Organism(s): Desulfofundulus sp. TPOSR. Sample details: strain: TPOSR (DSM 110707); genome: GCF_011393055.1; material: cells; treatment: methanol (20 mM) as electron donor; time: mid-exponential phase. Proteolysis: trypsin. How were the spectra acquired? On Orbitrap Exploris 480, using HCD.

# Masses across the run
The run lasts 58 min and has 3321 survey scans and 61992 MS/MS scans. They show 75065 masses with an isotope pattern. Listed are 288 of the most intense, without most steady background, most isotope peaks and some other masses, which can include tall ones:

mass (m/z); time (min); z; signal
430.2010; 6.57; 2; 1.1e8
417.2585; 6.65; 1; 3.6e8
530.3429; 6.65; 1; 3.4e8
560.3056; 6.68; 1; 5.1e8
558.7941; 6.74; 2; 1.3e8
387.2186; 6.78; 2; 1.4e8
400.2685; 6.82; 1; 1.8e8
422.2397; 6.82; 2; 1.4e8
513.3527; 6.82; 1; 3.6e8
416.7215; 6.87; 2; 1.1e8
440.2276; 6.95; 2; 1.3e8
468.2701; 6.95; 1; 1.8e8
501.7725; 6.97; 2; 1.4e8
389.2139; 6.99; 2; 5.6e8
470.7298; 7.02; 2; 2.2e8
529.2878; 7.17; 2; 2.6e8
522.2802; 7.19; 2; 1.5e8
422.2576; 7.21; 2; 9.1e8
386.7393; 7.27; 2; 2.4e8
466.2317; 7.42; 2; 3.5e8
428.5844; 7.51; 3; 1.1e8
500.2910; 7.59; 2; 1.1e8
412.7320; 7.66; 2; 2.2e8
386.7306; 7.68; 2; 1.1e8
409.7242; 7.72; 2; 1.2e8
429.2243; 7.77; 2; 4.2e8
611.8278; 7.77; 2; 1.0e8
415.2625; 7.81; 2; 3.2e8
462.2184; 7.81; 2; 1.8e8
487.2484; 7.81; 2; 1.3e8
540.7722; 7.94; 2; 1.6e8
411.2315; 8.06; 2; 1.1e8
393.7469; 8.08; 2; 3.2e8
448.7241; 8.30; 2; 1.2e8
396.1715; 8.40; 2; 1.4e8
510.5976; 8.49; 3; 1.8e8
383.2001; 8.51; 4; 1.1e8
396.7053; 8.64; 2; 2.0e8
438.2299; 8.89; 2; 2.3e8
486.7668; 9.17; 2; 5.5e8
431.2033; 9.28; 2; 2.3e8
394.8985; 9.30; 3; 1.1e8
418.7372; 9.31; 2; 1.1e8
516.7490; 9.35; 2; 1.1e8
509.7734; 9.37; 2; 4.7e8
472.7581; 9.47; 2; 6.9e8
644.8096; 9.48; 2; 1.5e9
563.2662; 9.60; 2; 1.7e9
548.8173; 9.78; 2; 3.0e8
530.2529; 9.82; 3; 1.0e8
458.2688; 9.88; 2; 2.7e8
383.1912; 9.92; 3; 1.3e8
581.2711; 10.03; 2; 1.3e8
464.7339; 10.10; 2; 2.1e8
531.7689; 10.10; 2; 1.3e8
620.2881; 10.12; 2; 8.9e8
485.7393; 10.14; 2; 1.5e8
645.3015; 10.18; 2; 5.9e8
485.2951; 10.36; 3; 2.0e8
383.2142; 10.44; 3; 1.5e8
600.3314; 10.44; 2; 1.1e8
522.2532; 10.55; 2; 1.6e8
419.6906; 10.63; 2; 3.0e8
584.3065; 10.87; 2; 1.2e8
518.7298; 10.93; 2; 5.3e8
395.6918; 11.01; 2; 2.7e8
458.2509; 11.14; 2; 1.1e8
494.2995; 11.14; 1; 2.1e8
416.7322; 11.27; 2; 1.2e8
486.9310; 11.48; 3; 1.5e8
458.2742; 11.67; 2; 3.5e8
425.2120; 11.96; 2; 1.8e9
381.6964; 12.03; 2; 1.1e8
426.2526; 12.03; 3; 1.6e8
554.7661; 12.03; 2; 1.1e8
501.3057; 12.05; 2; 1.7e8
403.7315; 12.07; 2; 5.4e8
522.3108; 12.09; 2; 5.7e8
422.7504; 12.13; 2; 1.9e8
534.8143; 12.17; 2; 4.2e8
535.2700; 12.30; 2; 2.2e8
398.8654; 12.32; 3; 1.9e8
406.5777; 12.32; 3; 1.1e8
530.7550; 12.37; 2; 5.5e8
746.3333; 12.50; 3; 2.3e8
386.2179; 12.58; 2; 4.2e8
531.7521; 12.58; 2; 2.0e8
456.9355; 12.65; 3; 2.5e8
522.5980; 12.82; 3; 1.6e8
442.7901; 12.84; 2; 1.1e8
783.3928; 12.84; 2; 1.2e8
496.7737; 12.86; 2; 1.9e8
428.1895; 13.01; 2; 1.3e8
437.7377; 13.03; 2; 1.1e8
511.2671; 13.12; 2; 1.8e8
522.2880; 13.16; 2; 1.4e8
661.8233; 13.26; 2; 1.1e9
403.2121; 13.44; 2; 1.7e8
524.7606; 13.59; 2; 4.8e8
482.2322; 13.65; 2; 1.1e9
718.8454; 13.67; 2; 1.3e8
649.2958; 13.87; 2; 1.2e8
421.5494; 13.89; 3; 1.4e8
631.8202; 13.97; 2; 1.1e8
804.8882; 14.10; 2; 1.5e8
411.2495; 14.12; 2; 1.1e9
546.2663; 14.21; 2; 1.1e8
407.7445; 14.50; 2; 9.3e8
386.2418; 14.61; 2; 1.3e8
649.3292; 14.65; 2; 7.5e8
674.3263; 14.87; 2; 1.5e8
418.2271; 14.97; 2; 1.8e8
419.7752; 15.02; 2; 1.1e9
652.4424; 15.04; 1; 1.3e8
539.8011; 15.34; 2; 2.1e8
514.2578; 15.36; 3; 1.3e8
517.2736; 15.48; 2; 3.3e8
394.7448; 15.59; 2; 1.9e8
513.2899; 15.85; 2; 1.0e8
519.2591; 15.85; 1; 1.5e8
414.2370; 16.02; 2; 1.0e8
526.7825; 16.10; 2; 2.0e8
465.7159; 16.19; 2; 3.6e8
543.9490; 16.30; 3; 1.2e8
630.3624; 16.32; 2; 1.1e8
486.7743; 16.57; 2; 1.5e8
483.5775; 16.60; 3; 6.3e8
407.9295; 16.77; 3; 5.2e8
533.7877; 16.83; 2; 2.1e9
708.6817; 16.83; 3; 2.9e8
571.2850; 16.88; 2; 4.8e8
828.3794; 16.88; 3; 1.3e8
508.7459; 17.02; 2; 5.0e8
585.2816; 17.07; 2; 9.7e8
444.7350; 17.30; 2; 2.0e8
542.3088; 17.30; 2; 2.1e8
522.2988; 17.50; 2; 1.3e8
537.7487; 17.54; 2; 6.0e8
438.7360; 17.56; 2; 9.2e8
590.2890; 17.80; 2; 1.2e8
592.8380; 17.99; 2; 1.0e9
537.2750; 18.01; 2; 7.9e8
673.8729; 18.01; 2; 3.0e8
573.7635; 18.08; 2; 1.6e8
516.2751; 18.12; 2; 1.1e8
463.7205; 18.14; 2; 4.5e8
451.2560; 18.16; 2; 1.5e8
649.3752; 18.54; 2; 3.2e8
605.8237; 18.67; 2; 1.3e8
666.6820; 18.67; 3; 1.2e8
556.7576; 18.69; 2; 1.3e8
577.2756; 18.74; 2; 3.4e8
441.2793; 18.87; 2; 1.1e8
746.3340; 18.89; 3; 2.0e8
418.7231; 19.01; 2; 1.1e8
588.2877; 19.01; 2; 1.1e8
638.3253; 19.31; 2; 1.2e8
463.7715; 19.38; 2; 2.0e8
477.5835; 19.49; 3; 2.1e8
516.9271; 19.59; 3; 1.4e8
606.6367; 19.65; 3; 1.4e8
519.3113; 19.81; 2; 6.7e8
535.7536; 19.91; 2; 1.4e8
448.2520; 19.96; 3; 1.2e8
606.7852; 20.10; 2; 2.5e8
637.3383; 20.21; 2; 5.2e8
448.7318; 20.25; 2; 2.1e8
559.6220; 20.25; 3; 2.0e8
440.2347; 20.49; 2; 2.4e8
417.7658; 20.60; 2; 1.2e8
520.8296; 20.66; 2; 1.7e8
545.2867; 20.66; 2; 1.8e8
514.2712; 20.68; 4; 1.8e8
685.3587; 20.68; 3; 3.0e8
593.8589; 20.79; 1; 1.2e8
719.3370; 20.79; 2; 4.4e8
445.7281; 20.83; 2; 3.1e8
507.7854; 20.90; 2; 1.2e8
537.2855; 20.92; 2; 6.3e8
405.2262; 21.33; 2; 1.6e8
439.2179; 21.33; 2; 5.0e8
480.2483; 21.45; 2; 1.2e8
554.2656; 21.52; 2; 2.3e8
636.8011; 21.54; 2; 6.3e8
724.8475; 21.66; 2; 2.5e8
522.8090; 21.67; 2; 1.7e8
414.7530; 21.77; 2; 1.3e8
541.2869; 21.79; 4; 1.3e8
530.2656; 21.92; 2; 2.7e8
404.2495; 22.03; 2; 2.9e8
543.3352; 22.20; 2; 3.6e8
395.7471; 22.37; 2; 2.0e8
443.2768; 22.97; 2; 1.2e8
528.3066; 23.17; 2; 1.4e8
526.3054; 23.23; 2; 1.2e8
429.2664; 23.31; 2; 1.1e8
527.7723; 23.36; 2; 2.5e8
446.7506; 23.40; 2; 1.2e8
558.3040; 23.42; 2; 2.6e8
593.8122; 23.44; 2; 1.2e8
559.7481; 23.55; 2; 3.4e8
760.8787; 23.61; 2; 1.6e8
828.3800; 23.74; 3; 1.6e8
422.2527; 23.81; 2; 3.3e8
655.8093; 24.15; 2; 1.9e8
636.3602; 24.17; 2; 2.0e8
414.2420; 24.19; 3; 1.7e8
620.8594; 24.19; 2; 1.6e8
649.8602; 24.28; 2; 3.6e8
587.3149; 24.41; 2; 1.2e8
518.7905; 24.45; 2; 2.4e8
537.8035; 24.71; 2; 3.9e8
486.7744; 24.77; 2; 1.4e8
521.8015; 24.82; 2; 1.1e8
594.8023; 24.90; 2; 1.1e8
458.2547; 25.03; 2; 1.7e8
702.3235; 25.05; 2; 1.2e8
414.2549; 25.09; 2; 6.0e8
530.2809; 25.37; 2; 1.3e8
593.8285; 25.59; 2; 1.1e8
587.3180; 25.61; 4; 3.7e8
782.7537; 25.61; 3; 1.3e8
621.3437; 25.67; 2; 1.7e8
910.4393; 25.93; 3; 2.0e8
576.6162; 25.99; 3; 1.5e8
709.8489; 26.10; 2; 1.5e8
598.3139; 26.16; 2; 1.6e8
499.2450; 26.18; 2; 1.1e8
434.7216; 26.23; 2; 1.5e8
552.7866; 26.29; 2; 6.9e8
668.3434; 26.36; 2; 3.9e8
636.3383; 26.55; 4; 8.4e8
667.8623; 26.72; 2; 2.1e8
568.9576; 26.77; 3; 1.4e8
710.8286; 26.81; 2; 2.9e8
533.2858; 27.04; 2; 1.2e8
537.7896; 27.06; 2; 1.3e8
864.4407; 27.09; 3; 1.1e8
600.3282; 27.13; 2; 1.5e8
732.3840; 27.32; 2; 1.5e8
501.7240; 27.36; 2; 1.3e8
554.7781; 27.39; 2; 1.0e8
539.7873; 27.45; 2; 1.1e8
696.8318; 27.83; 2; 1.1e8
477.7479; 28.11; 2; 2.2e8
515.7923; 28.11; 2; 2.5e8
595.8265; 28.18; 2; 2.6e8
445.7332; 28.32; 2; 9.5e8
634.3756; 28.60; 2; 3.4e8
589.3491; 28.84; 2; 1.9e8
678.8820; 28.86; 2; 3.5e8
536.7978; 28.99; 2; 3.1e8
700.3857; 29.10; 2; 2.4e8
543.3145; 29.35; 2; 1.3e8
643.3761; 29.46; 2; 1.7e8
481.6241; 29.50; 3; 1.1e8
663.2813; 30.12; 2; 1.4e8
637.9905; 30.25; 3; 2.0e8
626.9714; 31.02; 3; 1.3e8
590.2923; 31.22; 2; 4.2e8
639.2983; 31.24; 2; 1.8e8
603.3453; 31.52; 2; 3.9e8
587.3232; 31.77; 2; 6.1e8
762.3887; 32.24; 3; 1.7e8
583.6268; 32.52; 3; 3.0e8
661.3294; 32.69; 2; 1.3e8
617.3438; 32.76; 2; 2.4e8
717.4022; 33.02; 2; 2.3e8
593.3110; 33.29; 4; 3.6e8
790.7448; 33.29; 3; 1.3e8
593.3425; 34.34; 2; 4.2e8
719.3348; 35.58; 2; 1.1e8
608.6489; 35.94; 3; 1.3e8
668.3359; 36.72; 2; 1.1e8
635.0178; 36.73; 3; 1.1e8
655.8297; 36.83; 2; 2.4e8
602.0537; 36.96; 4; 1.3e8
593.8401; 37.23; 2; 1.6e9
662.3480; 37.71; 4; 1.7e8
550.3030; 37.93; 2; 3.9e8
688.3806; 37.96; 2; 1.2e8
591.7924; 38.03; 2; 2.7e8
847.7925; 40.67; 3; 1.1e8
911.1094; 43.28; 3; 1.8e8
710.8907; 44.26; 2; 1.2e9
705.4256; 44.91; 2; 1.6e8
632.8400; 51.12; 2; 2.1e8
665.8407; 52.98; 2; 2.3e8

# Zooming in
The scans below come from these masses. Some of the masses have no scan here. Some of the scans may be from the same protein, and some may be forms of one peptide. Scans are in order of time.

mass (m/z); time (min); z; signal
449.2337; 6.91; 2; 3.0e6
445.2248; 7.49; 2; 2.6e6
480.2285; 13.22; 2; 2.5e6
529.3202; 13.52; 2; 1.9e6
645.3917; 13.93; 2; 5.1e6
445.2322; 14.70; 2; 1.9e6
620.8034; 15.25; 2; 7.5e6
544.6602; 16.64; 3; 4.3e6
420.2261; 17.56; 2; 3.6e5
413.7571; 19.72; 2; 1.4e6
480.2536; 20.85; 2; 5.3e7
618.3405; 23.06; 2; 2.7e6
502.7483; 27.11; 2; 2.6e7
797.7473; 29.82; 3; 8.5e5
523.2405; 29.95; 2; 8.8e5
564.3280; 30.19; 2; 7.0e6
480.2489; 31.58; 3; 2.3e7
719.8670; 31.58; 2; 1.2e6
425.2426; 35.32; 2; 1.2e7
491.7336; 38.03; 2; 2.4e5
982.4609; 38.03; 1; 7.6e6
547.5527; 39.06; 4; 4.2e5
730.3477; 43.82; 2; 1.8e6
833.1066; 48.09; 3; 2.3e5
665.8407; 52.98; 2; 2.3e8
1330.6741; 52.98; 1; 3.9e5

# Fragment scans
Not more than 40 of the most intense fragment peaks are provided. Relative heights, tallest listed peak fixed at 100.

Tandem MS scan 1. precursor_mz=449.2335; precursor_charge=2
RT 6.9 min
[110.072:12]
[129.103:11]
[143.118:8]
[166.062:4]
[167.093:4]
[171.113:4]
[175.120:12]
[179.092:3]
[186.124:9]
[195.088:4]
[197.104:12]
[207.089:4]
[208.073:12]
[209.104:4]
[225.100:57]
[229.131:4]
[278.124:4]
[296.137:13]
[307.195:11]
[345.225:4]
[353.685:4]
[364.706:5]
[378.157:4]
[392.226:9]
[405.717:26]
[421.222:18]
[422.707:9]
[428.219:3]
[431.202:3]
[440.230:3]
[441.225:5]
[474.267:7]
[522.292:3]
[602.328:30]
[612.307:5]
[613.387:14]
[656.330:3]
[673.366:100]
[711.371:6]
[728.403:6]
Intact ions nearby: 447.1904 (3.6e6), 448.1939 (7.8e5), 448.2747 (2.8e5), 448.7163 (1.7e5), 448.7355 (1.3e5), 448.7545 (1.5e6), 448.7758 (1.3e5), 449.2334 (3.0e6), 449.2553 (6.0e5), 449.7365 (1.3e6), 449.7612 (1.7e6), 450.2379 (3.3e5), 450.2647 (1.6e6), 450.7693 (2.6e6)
Best match: SHAQEVAR
Match confidence: almost certain
Other contenders: n/a
Peak identities: 175.120 y1, 345.225 y3, 474.267 y4, 602.328 y5, 673.366 y6, 405.717 y7++, 225.100 b2, 296.137 b3, 229.131 y2-NH3, 207.089 b2-H2O, 278.124 b3-H2O, 197.104 a2, 440.230 precursor-H2O++, 143.118 internal VA-CO, 171.113 internal VA, 209.104 internal HA, 428.219 internal AQEV, 110.072 Imm-H

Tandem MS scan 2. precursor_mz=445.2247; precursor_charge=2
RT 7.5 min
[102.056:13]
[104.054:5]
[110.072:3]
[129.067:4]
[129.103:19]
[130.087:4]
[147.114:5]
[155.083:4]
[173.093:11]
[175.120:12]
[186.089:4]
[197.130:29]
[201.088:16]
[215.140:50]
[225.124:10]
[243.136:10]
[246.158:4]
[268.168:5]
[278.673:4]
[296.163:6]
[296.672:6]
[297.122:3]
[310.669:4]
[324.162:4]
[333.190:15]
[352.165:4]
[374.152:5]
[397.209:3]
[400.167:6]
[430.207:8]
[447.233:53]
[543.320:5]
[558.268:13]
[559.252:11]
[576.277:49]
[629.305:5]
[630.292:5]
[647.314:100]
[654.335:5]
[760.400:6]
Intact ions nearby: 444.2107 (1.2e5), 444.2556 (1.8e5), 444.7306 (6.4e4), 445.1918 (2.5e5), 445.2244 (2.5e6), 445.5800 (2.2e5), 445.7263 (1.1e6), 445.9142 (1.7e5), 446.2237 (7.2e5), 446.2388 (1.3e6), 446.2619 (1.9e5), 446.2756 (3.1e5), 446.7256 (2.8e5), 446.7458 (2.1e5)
Best match: ELAENSAR
Match confidence: almost certain
Other contenders: n/a
Peak identities: 175.120 y1, 246.158 y2, 333.190 y3, 447.233 y4, 576.277 y5, 647.314 y6, 324.162 y6++, 760.400 y7, 243.136 b2, 430.207 y4-NH3, 558.268 y5-H2O, 559.252 y5-NH3, 629.305 y6-H2O, 630.292 y6-NH3, 225.124 b2-H2O, 296.163 b3-H2O, 102.056 a1, 215.140 a2, 173.093 internal AE-CO, 201.088 internal AE

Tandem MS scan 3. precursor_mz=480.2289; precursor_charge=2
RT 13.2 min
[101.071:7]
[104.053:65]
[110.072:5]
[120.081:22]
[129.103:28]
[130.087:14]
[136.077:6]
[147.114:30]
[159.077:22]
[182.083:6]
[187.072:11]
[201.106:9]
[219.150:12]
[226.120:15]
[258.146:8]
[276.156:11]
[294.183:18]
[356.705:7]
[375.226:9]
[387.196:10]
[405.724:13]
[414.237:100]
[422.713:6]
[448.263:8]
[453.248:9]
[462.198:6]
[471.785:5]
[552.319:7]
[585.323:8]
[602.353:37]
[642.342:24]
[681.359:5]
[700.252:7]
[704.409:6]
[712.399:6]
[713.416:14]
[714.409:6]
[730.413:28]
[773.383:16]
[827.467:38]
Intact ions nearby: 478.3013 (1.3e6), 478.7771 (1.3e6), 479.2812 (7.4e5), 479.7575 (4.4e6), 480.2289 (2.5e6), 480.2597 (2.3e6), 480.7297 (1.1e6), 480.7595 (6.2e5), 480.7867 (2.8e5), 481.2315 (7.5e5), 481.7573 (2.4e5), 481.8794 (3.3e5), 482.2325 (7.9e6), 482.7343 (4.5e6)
Best match: DAMGHGMLK
Match confidence: almost certain
Other contenders: n/a
Peak identities: 147.114 y1, 448.263 y4, 585.323 y5, 642.342 y6, 773.383 y7, 387.196 y7++, 422.713 y8++, 187.072 b2, 700.252 b7, 129.103 y1-H2O, 130.087 y1-NH3, 159.077 a2, 104.053 Imm-M, 110.072 Imm-H
Likely co-fragmented peptide: MPQGGIVEK, charge 2, m/z 479.76; its peaks: 276.156 y2, 375.226 y3, 602.353 y6, 730.413 y7, 827.467 y8

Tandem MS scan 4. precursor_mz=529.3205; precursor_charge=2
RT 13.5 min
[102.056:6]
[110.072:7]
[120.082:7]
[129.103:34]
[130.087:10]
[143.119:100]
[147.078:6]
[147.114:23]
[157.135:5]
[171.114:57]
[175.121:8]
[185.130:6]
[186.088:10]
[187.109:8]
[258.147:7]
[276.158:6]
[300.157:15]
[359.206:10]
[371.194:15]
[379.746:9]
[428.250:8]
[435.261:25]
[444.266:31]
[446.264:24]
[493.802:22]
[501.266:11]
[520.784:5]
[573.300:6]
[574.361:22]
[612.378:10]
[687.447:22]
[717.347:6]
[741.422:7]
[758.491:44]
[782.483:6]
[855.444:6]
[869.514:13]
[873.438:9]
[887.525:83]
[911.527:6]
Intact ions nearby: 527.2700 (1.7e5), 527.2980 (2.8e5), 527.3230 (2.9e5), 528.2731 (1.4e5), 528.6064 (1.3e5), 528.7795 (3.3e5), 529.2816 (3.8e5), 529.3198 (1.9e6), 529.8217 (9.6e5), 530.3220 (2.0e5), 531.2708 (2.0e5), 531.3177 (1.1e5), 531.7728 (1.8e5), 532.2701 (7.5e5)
Best match: VAAEKLGLSGL
Match confidence: highly likely
Other contenders: n/a
Peak identities: 276.158 y3, 446.264 y5, 687.447 y7, 887.525 y9, 444.266 y9++, 171.114 b2, 371.194 b4, 612.378 b6, 782.483 b8, 869.514 b9, 435.261 b9++, 258.147 y3-H2O, 428.250 y5-H2O, 143.119 a2, 102.056 Imm-E

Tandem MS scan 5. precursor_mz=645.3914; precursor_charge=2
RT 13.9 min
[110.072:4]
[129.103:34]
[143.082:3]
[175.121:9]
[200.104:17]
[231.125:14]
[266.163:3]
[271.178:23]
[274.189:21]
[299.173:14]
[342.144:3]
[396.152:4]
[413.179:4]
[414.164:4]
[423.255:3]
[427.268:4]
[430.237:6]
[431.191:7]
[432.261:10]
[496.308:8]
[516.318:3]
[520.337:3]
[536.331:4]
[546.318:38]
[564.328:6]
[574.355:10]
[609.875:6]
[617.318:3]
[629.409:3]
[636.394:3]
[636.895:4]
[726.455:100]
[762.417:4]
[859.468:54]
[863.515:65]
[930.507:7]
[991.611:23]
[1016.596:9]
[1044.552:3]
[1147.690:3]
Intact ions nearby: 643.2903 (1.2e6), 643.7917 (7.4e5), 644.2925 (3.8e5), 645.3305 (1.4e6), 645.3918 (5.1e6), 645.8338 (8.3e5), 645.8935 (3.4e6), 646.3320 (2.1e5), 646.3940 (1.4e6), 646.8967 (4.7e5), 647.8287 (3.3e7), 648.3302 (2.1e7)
Best match: AAGVKHPLLEVR
Match confidence: almost certain
Other contenders: n/a
Peak identities: 175.121 y1, 274.189 y2, 516.318 y4, 726.455 y6, 863.515 y7, 432.261 y7++, 991.611 y8, 496.308 y8++, 574.355 y10++, 609.875 y11++, 143.082 b2, 200.104 b3, 299.173 b4, 427.268 b5, 564.328 b6, 1016.596 b10, 423.255 y7-H2O++, 546.318 b6-H2O, 271.178 a4, 536.331 a6, 266.163 internal KH, 110.072 Imm-H

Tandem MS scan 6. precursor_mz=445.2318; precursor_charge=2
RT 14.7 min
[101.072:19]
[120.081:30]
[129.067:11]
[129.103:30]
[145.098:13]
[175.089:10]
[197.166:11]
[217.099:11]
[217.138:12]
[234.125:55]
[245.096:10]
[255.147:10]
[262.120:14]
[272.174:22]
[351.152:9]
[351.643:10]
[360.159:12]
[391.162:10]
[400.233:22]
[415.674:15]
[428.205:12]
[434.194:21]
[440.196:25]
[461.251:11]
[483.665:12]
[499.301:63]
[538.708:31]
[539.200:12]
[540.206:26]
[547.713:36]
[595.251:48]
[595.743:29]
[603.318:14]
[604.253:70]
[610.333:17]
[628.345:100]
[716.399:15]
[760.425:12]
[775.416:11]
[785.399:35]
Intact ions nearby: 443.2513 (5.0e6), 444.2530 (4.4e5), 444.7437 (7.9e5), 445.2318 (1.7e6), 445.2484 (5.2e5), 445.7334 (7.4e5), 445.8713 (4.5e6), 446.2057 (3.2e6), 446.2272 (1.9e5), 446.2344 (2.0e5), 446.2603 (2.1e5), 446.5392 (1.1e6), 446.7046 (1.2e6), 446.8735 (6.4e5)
Best match: NFEVQPR
Match confidence: almost certain
Other contenders: n/a
Peak identities: 272.174 y2, 400.233 y3, 499.301 y4, 628.345 y5, 775.416 y6, 262.120 b2, 391.162 b3, 255.147 y2-NH3, 610.333 y5-H2O, 245.096 b2-NH3, 234.125 a2, 101.072 Imm-Q, 120.081 Imm-F

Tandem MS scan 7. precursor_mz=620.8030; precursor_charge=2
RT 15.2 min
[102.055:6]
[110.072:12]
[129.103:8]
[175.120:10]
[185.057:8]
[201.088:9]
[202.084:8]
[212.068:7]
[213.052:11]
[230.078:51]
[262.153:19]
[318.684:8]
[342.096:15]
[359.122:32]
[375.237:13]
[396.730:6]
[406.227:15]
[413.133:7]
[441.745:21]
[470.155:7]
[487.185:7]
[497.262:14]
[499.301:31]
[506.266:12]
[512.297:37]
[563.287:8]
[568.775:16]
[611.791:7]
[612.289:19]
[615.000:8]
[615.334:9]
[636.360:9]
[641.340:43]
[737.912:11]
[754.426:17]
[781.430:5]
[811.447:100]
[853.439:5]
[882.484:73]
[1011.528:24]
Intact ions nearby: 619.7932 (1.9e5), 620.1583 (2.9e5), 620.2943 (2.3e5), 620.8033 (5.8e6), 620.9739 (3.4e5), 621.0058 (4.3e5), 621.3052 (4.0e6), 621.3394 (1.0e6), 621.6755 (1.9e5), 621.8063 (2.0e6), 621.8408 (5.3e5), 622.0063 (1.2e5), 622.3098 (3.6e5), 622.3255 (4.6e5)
Best match: DNEAGLEHLSR
Match confidence: almost certain
Other contenders: n/a
Peak identities: 175.120 y1, 262.153 y2, 375.237 y3, 512.297 y4, 641.340 y5, 754.426 y6, 811.447 y7, 406.227 y7++, 882.484 y8, 441.745 y8++, 1011.528 y9, 506.266 y9++, 563.287 y10++, 230.078 b2, 359.122 b3, 487.185 b5, 497.262 y9-H2O++, 212.068 b2-H2O, 213.052 b2-NH3, 342.096 b3-NH3, 413.133 b4-NH3, 470.155 b5-NH3, 202.084 a2, 612.289 precursor-NH3++, 201.088 internal EA, 102.055 Imm-E, 110.072 Imm-H

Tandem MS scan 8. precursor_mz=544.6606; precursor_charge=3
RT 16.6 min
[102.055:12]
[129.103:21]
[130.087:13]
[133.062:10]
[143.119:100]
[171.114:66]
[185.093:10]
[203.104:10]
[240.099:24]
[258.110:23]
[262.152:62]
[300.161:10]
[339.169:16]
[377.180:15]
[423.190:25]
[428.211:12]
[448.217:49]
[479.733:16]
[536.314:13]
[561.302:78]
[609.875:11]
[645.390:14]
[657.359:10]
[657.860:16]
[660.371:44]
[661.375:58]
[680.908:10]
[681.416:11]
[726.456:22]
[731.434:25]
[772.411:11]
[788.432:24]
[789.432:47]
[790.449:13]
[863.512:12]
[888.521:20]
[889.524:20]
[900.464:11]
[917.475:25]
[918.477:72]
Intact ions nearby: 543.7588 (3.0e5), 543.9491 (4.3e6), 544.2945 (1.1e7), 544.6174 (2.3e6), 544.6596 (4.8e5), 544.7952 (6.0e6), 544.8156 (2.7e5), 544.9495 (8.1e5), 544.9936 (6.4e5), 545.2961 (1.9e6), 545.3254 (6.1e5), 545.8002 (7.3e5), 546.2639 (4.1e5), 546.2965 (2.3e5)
Relative to scan 5, the neutral mass is about 342.19 Da heavier. The peaks in common include scan 5's y6, y7 and y11++.
Best match: VATAAAGVKHPLLEVR
Match confidence: highly likely
Other contenders: n/a
Peak identities: 726.456 y6, 863.512 y7, 609.875 y11++, 645.390 y12++, 680.908 y13++, 731.434 y14++, 171.114 b2, 888.521 b10-H2O, 143.119 a2, 102.055 Imm-E, 681.416 y13++ isotope, 889.524 b10-H2O isotope

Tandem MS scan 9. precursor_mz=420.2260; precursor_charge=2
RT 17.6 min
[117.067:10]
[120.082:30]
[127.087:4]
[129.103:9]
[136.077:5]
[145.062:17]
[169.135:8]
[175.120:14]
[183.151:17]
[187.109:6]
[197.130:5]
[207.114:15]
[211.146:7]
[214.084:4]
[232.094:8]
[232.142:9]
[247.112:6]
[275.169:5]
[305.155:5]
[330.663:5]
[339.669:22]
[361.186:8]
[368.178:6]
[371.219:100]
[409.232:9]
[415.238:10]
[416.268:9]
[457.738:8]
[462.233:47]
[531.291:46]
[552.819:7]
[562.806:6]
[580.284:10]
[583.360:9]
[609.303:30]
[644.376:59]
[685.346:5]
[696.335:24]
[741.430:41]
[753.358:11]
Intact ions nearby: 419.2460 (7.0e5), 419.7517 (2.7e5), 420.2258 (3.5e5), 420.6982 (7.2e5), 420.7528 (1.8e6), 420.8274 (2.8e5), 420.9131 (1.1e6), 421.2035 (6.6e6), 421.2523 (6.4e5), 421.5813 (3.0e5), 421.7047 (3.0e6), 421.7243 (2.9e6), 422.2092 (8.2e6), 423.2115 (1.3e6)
Best match: unknown

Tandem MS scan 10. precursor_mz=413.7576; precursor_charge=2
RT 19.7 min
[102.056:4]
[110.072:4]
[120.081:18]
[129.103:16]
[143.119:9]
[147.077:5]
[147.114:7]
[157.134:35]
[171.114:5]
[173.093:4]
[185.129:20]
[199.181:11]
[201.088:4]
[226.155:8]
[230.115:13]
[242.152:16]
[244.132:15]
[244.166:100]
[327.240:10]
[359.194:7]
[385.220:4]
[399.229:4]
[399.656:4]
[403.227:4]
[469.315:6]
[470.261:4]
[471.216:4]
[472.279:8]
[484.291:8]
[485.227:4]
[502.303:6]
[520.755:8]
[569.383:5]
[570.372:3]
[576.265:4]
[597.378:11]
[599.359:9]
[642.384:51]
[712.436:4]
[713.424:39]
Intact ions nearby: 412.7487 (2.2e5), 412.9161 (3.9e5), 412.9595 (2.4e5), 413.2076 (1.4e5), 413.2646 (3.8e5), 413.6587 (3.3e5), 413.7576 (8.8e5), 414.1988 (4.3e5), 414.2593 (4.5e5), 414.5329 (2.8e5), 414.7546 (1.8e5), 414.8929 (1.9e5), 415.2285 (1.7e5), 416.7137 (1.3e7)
Best match: LAGIIDPK
Match confidence: almost certain
Other contenders: n/a
Peak identities: 147.114 y1, 244.166 y2, 359.194 y3, 472.279 y4, 642.384 y6, 713.424 y7, 185.129 b2, 242.152 b3, 129.103 y1-H2O, 226.155 y2-H2O, 157.134 a2, 143.119 internal GI-CO, 171.114 internal GI, 399.229 internal GIID

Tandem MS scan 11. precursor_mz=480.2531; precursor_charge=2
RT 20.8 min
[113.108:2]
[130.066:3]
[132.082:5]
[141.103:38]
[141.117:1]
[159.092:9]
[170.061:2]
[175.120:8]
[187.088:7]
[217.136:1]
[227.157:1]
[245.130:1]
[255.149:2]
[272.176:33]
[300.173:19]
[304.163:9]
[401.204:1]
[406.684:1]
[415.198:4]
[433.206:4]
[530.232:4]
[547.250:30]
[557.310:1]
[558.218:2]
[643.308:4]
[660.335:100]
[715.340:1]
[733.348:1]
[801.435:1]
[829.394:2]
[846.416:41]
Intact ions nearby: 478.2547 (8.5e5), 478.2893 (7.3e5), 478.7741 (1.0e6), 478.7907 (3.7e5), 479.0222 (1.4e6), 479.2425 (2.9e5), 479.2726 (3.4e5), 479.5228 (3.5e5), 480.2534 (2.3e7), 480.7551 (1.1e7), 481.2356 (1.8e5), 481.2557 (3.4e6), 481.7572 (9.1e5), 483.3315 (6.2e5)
Best match: IWINEER
Match confidence: almost certain
Other contenders: n/a
Peak identities: 175.120 y1, 304.163 y2, 433.206 y3, 547.250 y4, 660.335 y5, 846.416 y6, 300.173 b2, 415.198 y3-H2O, 643.308 y5-NH3, 829.394 y6-NH3, 272.176 a2, 159.092 Imm-W

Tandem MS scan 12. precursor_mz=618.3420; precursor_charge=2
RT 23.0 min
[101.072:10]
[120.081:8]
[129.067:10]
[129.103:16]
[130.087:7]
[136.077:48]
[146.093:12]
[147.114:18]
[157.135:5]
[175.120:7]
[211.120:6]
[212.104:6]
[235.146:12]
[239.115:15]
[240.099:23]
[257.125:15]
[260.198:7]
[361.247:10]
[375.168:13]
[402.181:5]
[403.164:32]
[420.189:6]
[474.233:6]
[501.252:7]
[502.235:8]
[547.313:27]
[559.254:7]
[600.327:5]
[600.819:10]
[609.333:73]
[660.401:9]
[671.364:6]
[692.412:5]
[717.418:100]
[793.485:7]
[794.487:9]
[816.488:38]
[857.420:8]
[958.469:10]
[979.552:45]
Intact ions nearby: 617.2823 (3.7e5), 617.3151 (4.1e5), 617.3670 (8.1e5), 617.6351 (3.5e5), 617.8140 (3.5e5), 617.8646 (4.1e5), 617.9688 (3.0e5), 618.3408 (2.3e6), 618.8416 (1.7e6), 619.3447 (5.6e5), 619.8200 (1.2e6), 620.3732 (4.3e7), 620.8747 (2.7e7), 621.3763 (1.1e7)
Best match: QQYVGLGETIK
Match confidence: almost certain
Other contenders: n/a
Peak identities: 147.114 y1, 260.198 y2, 361.247 y3, 547.313 y5, 660.401 y6, 717.418 y7, 816.488 y8, 979.552 y9, 257.125 b2, 420.189 b3, 129.103 y1-H2O, 130.087 y1-NH3, 239.115 b2-H2O, 240.099 b2-NH3, 402.181 b3-H2O, 403.164 b3-NH3, 501.252 b4-H2O, 502.235 b4-NH3, 559.254 b5-NH3, 857.420 b8-H2O, 958.469 b9-H2O, 101.072 a1, 609.333 precursor-H2O++, 136.077 Imm-Y

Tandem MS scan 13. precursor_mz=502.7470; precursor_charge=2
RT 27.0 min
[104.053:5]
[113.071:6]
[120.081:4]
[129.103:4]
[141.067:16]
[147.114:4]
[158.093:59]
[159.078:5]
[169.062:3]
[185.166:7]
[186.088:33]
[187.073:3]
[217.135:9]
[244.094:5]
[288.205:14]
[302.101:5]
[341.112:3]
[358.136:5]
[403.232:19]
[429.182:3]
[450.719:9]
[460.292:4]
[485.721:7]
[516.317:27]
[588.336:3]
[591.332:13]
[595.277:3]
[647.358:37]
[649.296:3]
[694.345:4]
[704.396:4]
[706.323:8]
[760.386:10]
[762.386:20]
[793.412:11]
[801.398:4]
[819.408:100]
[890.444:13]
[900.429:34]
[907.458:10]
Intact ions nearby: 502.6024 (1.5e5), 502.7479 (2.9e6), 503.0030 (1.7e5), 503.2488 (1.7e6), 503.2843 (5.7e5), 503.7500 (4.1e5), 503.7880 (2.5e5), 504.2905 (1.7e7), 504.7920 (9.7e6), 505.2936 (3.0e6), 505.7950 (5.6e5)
Best match: NAGDMIDRL
Match confidence: almost certain
Other contenders: n/a
Peak identities: 288.205 y2, 403.232 y3, 516.317 y4, 647.358 y5, 762.386 y6, 819.408 y7, 890.444 y8, 186.088 b2, 358.136 b4, 801.398 y7-H2O, 169.062 b2-NH3, 341.112 b4-NH3, 158.093 a2, 244.094 internal AGD, 104.053 Imm-M

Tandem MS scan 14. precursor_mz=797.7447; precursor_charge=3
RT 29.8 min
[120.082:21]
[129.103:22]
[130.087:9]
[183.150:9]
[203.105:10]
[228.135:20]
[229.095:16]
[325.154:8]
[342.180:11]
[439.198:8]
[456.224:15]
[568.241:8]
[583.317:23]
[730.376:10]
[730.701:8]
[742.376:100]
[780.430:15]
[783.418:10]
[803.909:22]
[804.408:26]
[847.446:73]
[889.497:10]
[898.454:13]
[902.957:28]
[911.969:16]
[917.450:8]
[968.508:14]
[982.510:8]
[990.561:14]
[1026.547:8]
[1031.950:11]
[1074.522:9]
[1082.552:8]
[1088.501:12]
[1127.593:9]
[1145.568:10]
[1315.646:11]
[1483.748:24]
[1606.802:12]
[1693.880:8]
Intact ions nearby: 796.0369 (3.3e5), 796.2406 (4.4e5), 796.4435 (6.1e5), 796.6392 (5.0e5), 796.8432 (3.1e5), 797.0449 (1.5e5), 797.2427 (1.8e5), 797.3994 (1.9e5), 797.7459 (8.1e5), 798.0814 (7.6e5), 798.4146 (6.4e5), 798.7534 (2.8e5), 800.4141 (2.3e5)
Best match: INNNLEPLPAGMTKDQYVAFR
Match confidence: almost certain
Other contenders: n/a
Peak identities: 783.418 y6, 898.454 y7, 1026.547 y8, 1127.593 y9, 1315.646 y11, 1483.748 y13, 742.376 y13++, 1693.880 y15, 847.446 y15++, 911.969 y16++, 968.508 y17++, 1082.552 y19++, 228.135 b2, 342.180 b3, 456.224 b4, 902.957 y16-H2O++, 325.154 b3-NH3, 439.198 b4-NH3, 229.095 internal NN, 120.082 Imm-F

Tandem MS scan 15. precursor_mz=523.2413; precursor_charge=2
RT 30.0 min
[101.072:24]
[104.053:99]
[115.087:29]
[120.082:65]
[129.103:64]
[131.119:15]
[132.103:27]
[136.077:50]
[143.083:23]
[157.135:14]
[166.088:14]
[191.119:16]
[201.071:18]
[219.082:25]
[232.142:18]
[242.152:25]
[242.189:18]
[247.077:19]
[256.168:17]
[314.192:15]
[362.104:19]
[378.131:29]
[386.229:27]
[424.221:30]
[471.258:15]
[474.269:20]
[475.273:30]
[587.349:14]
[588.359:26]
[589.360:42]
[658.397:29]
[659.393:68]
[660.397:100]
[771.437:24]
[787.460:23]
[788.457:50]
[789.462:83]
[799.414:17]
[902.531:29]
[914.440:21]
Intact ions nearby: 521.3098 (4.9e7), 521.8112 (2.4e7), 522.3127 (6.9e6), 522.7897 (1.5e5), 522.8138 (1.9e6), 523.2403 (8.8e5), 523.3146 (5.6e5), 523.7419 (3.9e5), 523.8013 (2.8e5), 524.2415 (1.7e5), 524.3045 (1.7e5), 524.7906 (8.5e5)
Best match: MDDFLKNY
Match confidence: about even
Other contenders: n/a
Peak identities: 424.221 y3, 799.414 y6, 914.440 y7, 247.077 b2, 362.104 b3, 219.082 a2, 378.131 internal DDF, 104.053 Imm-M, 120.082 Imm-F, 136.077 Imm-Y

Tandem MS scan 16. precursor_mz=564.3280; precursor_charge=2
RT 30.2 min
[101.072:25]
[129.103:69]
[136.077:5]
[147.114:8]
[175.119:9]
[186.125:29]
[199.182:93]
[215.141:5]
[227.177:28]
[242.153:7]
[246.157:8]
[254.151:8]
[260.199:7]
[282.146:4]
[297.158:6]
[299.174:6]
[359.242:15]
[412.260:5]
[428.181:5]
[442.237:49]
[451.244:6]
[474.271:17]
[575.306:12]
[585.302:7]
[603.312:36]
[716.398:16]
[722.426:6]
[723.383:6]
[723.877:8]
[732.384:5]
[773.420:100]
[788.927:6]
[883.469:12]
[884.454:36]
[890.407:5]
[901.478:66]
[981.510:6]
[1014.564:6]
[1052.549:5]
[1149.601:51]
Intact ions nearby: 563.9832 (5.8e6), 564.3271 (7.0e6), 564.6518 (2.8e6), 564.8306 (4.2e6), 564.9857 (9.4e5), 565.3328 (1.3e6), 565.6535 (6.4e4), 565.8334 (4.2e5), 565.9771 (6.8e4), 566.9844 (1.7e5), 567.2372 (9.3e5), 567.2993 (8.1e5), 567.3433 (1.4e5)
Best match: LLQGIEDLAR
Match confidence: almost certain
Other contenders: n/a
Peak identities: 175.119 y1, 246.157 y2, 359.242 y3, 474.271 y4, 603.312 y5, 716.398 y6, 773.420 y7, 901.478 y8, 451.244 y8++, 1014.564 y9, 227.177 b2, 412.260 b4, 585.302 y5-H2O, 883.469 y8-H2O, 884.454 y8-NH3, 442.237 y8-H2O++, 199.182 a2, 242.153 internal LQ, 299.174 internal LQG, 101.072 Imm-Q

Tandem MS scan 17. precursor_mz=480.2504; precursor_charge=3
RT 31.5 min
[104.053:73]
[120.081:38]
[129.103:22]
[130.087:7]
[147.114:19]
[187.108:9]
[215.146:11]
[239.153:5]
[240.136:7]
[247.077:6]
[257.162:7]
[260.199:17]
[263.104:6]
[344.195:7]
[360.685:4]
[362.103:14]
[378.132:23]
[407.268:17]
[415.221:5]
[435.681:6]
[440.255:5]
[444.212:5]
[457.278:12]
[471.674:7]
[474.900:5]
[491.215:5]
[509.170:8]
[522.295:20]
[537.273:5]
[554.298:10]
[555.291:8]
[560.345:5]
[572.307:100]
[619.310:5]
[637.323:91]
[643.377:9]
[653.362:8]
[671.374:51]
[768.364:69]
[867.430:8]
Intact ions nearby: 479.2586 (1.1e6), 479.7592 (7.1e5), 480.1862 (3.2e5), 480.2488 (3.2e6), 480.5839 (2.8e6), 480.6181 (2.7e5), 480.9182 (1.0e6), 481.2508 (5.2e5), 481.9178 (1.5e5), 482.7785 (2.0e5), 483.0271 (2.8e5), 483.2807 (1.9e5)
Best match: KQSIDVMDDFLK
Match confidence: almost certain
Other contenders: n/a
Peak identities: 147.114 y1, 260.199 y2, 407.268 y3, 522.295 y4, 637.323 y5, 768.364 y6, 867.430 y7, 257.162 b2, 344.195 b3, 457.278 b4, 572.307 b5, 671.374 b6, 129.103 y1-H2O, 130.087 y1-NH3, 619.310 y5-H2O, 239.153 b2-H2O, 240.136 b2-NH3, 440.255 b4-NH3, 554.298 b5-H2O, 653.362 b6-H2O, 643.377 a6, 247.077 internal MD, 263.104 internal DF, 362.103 internal MDD, 378.132 internal DDF, 415.221 internal SIDV, 444.212 internal QSID, 491.215 internal DDFL, 509.170 internal MDDF, 104.053 Imm-M, 120.081 Imm-F

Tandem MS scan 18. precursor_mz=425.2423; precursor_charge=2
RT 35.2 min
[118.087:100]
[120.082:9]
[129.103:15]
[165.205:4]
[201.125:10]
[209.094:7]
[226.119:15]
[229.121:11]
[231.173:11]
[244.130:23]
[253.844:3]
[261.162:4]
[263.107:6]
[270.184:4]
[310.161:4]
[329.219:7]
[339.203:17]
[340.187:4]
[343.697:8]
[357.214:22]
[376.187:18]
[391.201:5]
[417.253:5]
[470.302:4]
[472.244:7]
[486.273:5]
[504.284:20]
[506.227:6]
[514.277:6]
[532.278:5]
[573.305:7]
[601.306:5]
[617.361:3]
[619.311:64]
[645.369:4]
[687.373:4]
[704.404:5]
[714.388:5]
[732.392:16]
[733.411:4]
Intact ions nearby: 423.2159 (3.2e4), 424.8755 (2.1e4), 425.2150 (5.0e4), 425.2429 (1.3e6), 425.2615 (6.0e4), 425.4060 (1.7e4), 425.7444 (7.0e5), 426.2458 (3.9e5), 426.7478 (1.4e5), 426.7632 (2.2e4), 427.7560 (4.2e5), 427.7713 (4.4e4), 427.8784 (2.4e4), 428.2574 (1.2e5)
Best match: DKIFDLV
Match confidence: highly likely
Other contenders: n/a
Peak identities: 118.087 y1, 231.173 y2, 244.130 b2, 357.214 b3, 504.284 b4, 619.311 b5, 310.161 b5++, 732.392 b6, 226.119 b2-H2O, 339.203 b3-H2O, 340.187 b3-NH3, 486.273 b4-H2O, 601.306 b5-H2O, 714.388 b6-H2O, 329.219 a3, 704.404 a6, 201.125 internal DL-CO, 229.121 internal DL, 261.162 internal IF, 376.187 internal IFD, 120.082 Imm-F

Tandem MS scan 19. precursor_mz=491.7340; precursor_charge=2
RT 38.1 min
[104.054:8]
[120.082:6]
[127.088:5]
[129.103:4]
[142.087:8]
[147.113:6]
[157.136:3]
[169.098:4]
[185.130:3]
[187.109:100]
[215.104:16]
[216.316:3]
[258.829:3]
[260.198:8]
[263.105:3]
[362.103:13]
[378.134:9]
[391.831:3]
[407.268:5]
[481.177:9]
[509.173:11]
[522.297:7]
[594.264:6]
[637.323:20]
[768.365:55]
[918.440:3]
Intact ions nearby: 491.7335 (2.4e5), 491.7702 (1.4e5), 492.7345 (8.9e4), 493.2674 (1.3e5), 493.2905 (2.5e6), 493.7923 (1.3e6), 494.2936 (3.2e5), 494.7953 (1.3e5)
Compared with scan 17, this peptide measures about 456.28 Da lighter. Shared peaks include scan 17's y1, y2, y3, y4, y5 and y6. Moved by the same mass: that scan's b6 to 215.104 (b2 here).
Best match: DVMDDFLK
Match confidence: almost certain
Other contenders: n/a
Peak identities: 147.113 y1, 260.198 y2, 407.268 y3, 522.297 y4, 637.323 y5, 768.365 y6, 215.104 b2, 129.103 y1-H2O, 187.109 a2, 263.105 internal DF, 362.103 internal MDD, 378.134 internal DDF, 509.173 internal MDDF, 104.054 Imm-M, 120.082 Imm-F

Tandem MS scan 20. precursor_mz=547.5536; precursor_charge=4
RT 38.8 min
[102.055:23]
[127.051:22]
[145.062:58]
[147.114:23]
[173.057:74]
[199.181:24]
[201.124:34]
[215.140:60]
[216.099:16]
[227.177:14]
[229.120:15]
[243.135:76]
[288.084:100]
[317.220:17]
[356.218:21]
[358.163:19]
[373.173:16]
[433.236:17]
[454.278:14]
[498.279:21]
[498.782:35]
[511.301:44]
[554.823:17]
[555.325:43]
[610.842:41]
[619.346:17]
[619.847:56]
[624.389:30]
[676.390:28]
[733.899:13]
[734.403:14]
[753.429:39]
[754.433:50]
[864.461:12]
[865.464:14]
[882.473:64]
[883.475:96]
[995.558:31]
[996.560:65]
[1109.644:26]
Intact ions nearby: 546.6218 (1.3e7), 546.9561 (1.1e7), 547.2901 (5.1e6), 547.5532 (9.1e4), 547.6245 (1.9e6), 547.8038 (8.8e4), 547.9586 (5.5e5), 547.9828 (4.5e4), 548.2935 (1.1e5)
Best match: ATFYKPELAGIIDPKTTHGK
Match confidence: highly likely
Other contenders: n/a
Peak identities: 147.114 y1, 883.475 y8, 996.560 y9, 498.782 y9++, 1109.644 y10, 555.325 y10++, 865.464 y8-H2O, 433.236 y8-H2O++, 610.842 y12-NH3++, 102.055 Imm-E

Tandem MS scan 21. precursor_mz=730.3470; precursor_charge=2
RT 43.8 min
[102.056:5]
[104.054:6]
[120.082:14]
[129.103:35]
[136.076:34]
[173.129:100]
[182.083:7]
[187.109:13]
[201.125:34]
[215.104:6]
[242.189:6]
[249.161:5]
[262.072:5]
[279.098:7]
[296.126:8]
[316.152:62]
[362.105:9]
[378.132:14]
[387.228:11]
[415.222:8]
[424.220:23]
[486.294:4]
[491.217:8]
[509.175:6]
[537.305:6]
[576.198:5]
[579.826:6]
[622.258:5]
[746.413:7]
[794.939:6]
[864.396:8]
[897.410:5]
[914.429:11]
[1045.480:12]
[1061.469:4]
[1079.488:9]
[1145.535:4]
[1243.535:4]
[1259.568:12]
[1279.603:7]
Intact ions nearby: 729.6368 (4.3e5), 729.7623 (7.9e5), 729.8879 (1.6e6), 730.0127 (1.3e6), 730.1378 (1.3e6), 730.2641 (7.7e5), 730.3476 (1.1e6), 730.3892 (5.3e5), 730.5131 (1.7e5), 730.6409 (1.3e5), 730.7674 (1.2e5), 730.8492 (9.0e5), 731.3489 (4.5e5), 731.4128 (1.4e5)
Best match: SIDVMDDFLKNY
Match confidence: almost certain
Other contenders: n/a
Peak identities: 182.083 y1, 296.126 y2, 424.220 y3, 537.305 y4, 914.429 y7, 1045.480 y8, 1259.568 y10, 201.125 b2, 316.152 b3, 415.222 b4, 279.098 y2-NH3, 897.410 y7-NH3, 173.129 a2, 387.228 a4, 187.109 internal DV-CO, 215.104 internal DV, 242.189 internal LK, 362.105 internal MDD, 378.132 internal DDF, 491.217 internal DDFL, 509.175 internal MDDF, 104.054 Imm-M, 120.082 Imm-F, 136.076 Imm-Y

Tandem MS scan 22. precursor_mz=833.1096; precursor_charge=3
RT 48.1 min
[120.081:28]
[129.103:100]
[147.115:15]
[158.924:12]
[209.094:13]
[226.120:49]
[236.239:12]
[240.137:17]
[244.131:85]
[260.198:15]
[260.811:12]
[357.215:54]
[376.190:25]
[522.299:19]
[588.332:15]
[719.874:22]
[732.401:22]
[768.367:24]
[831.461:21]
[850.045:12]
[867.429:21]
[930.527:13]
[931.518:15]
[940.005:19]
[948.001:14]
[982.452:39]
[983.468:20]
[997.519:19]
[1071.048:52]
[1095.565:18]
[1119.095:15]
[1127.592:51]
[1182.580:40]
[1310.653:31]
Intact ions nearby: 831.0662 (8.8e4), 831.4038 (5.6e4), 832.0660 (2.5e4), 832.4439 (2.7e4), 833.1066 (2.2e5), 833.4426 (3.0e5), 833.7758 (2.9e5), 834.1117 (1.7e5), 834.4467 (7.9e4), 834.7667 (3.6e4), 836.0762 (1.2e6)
Against scan 17, this peptide measures about 1058.58 Da heavier. The peaks in common include that scan's y1, y2, y4, y6 and y7.
Best match: DKIFDLVVEKQSIDVMDDFLK
Match confidence: almost certain
Other contenders: n/a
Peak identities: 147.115 y1, 260.198 y2, 522.299 y4, 768.367 y6, 867.429 y7, 982.452 y8, 1095.565 y9, 1182.580 y10, 1310.653 y11, 719.874 y12++, 940.005 y16++, 997.519 y17++, 1071.048 y18++, 1127.592 y19++, 244.131 b2, 357.215 b3, 732.401 b6, 831.461 b7, 930.527 b8, 129.103 y1-H2O, 1119.095 y19-NH3++, 226.120 b2-H2O, 376.190 internal IFD, 120.081 Imm-F

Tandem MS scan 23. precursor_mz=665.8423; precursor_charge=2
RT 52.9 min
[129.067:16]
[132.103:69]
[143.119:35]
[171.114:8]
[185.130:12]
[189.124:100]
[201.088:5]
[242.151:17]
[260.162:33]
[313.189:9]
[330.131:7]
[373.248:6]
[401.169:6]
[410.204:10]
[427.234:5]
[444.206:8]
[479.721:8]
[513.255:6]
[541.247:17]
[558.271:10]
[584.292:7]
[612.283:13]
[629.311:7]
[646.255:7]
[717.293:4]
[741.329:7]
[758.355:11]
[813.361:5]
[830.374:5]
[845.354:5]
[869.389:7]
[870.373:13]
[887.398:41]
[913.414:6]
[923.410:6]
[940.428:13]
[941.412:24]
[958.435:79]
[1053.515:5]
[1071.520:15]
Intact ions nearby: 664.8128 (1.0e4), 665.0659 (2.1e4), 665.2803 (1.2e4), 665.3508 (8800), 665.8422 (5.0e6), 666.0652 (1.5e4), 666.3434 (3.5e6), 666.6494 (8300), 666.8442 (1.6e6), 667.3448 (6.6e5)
Best match: AGLANMAEEALAGL
Match confidence: almost certain
Other contenders: n/a
Peak identities: 132.103 y1, 189.124 y2, 260.162 y3, 373.248 y4, 129.067 b2, 242.151 b3, 313.189 b4, 427.234 b5, 558.271 b6, 629.311 b7, 758.355 b8, 887.398 b9, 958.435 b10, 1071.520 b11, 171.114 y2-H2O, 410.204 b5-NH3, 541.247 b6-NH3, 612.283 b7-NH3, 741.329 b8-NH3, 869.389 b9-H2O, 870.373 b9-NH3, 940.428 b10-H2O, 941.412 b10-NH3, 1053.515 b11-H2O, 185.130 internal LA, 201.088 internal AE, 330.131 internal AEE, 401.169 internal AEEA

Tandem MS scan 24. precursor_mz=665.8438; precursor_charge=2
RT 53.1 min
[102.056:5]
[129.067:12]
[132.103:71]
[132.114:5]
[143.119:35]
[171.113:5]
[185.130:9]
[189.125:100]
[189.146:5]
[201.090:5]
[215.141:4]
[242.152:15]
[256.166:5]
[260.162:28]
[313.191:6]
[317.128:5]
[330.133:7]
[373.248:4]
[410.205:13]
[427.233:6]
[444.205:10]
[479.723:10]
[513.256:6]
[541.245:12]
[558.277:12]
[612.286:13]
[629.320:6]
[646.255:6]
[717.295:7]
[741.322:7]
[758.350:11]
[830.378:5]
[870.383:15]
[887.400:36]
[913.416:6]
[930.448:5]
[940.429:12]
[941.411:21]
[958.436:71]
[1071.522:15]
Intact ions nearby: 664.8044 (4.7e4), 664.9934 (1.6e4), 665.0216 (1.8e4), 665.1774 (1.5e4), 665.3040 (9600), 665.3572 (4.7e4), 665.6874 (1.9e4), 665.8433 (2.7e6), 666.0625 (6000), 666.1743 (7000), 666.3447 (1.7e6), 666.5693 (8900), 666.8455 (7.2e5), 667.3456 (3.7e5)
The same precursor as scan 23 and at about the same time. The peaks in common include that scan's b8, b9, b10, b11, y1, y2, y3 and y4.
Best match: AGLANMAEEALAGL
Match confidence: almost certain
Other contenders: n/a
Peak identities: 132.103 y1, 189.125 y2, 260.162 y3, 373.248 y4, 129.067 b2, 242.152 b3, 313.191 b4, 427.233 b5, 558.277 b6, 629.320 b7, 758.350 b8, 887.400 b9, 958.436 b10, 1071.522 b11, 171.113 y2-H2O, 410.205 b5-NH3, 541.245 b6-NH3, 612.286 b7-NH3, 741.322 b8-NH3, 870.383 b9-NH3, 940.429 b10-H2O, 941.411 b10-NH3, 930.448 a10, 185.130 internal LA, 201.090 internal AE, 256.166 internal ALA, 317.128 internal ANM, 330.133 internal AEE, 102.056 Imm-E

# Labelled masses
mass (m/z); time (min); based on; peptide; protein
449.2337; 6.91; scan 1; SHAQEVAR; atpG
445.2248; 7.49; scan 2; ELAENSAR; Methyl-accepting chemotaxis protein (A0A1M6K0M2)
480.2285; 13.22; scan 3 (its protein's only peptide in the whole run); DAMGHGMLK; Alcohol dehydrogenase (A0A1M6F877) (rests on one peptide)
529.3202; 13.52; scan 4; VAAEKLGLSGL; Aldehyde:ferredoxin oxidoreductase (A0A1M6G6R8)
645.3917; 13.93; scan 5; AAGVKHPLLEVR; atpG
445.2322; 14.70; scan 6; NFEVQPR; Aldehyde:ferredoxin oxidoreductase (A0A1M6G6R8)
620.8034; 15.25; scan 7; DNEAGLEHLSR; CO dehydrogenase maturation factor (A0A1M6DN92)
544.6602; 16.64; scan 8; VATAAAGVKHPLLEVR; atpG
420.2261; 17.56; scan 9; unknown; -
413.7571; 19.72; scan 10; LAGIIDPK; Aldehyde:ferredoxin oxidoreductase (A0A1M6G6R8)
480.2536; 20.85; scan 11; IWINEER; Uncharacterized protein (A0A1M6L4V5)
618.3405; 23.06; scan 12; QQYVGLGETIK; atpG
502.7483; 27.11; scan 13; NAGDMIDRL; atpG
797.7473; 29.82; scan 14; INNNLEPLPAGMTKDQYVAFR; CO dehydrogenase maturation factor (A0A1M6DN92)
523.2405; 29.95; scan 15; MDDFLKNY (uncertain); Uncharacterized protein (A0A1M6L4V5), if the peptide is right
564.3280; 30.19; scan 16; LLQGIEDLAR; Methyl-accepting chemotaxis protein (A0A1M6K0M2)
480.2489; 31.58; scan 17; KQSIDVMDDFLK; Uncharacterized protein (A0A1M6L4V5)
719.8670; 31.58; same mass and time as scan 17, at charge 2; KQSIDVMDDFLK; Uncharacterized protein (A0A1M6L4V5)
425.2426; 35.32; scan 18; DKIFDLV; Uncharacterized protein (A0A1M6L4V5)
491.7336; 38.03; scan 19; DVMDDFLK; Uncharacterized protein (A0A1M6L4V5)
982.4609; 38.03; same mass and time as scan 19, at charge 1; DVMDDFLK; Uncharacterized protein (A0A1M6L4V5)
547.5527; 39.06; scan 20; ATFYKPELAGIIDPKTTHGK; Aldehyde:ferredoxin oxidoreductase (A0A1M6G6R8)
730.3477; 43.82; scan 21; SIDVMDDFLKNY; Uncharacterized protein (A0A1M6L4V5)
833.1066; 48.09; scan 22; DKIFDLVVEKQSIDVMDDFLK; Uncharacterized protein (A0A1M6L4V5)
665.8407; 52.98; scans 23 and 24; AGLANMAEEALAGL; Uncharacterized protein (A0A1M6L4V5)
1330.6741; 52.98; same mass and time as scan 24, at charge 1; AGLANMAEEALAGL; Uncharacterized protein (A0A1M6L4V5)

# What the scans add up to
- Scans 1, 5, 8, 12 and 13: 5 peptides of ATP synthase gamma chain (atpG, A0A1M6HNZ6, Desulfofundulus thermosubterraneus). These scans cover residues 56-71, 132-142, 144-151 and 253-261 of its 288 residues.
- Scans 2 and 16: 2 peptides of Methyl-accepting chemotaxis protein (SAMN02745219_02752, A0A1M6K0M2, Desulfofundulus thermosubterraneus). These scans cover residues 148-157 and 255-262 of its 375 residues.
- Scans 4, 6, 10 and 20: 4 peptides of Aldehyde:ferredoxin oxidoreductase (SAMN02745219_01652, A0A1M6G6R8, Desulfofundulus thermosubterraneus). These scans cover residues 279-285, 401-411 and 447-466 of its 586 residues.
- Scans 7 and 14: 2 peptides of CO dehydrogenase maturation factor (SAMN02745219_00978, A0A1M6DN92, Desulfofundulus thermosubterraneus). These scans cover residues 64-84 and 133-143 of its 252 residues.
- Scans 11, 17, 18, 19, 21, 22, 23 and 24: 7 peptides of Uncharacterized protein (SAMN02745219_03056, A0A1M6L4V5, Desulfofundulus thermosubterraneus). These scans cover residues 7-13, 20-33 and 74-96 of its 96 residues. Scan 15 may belong here too.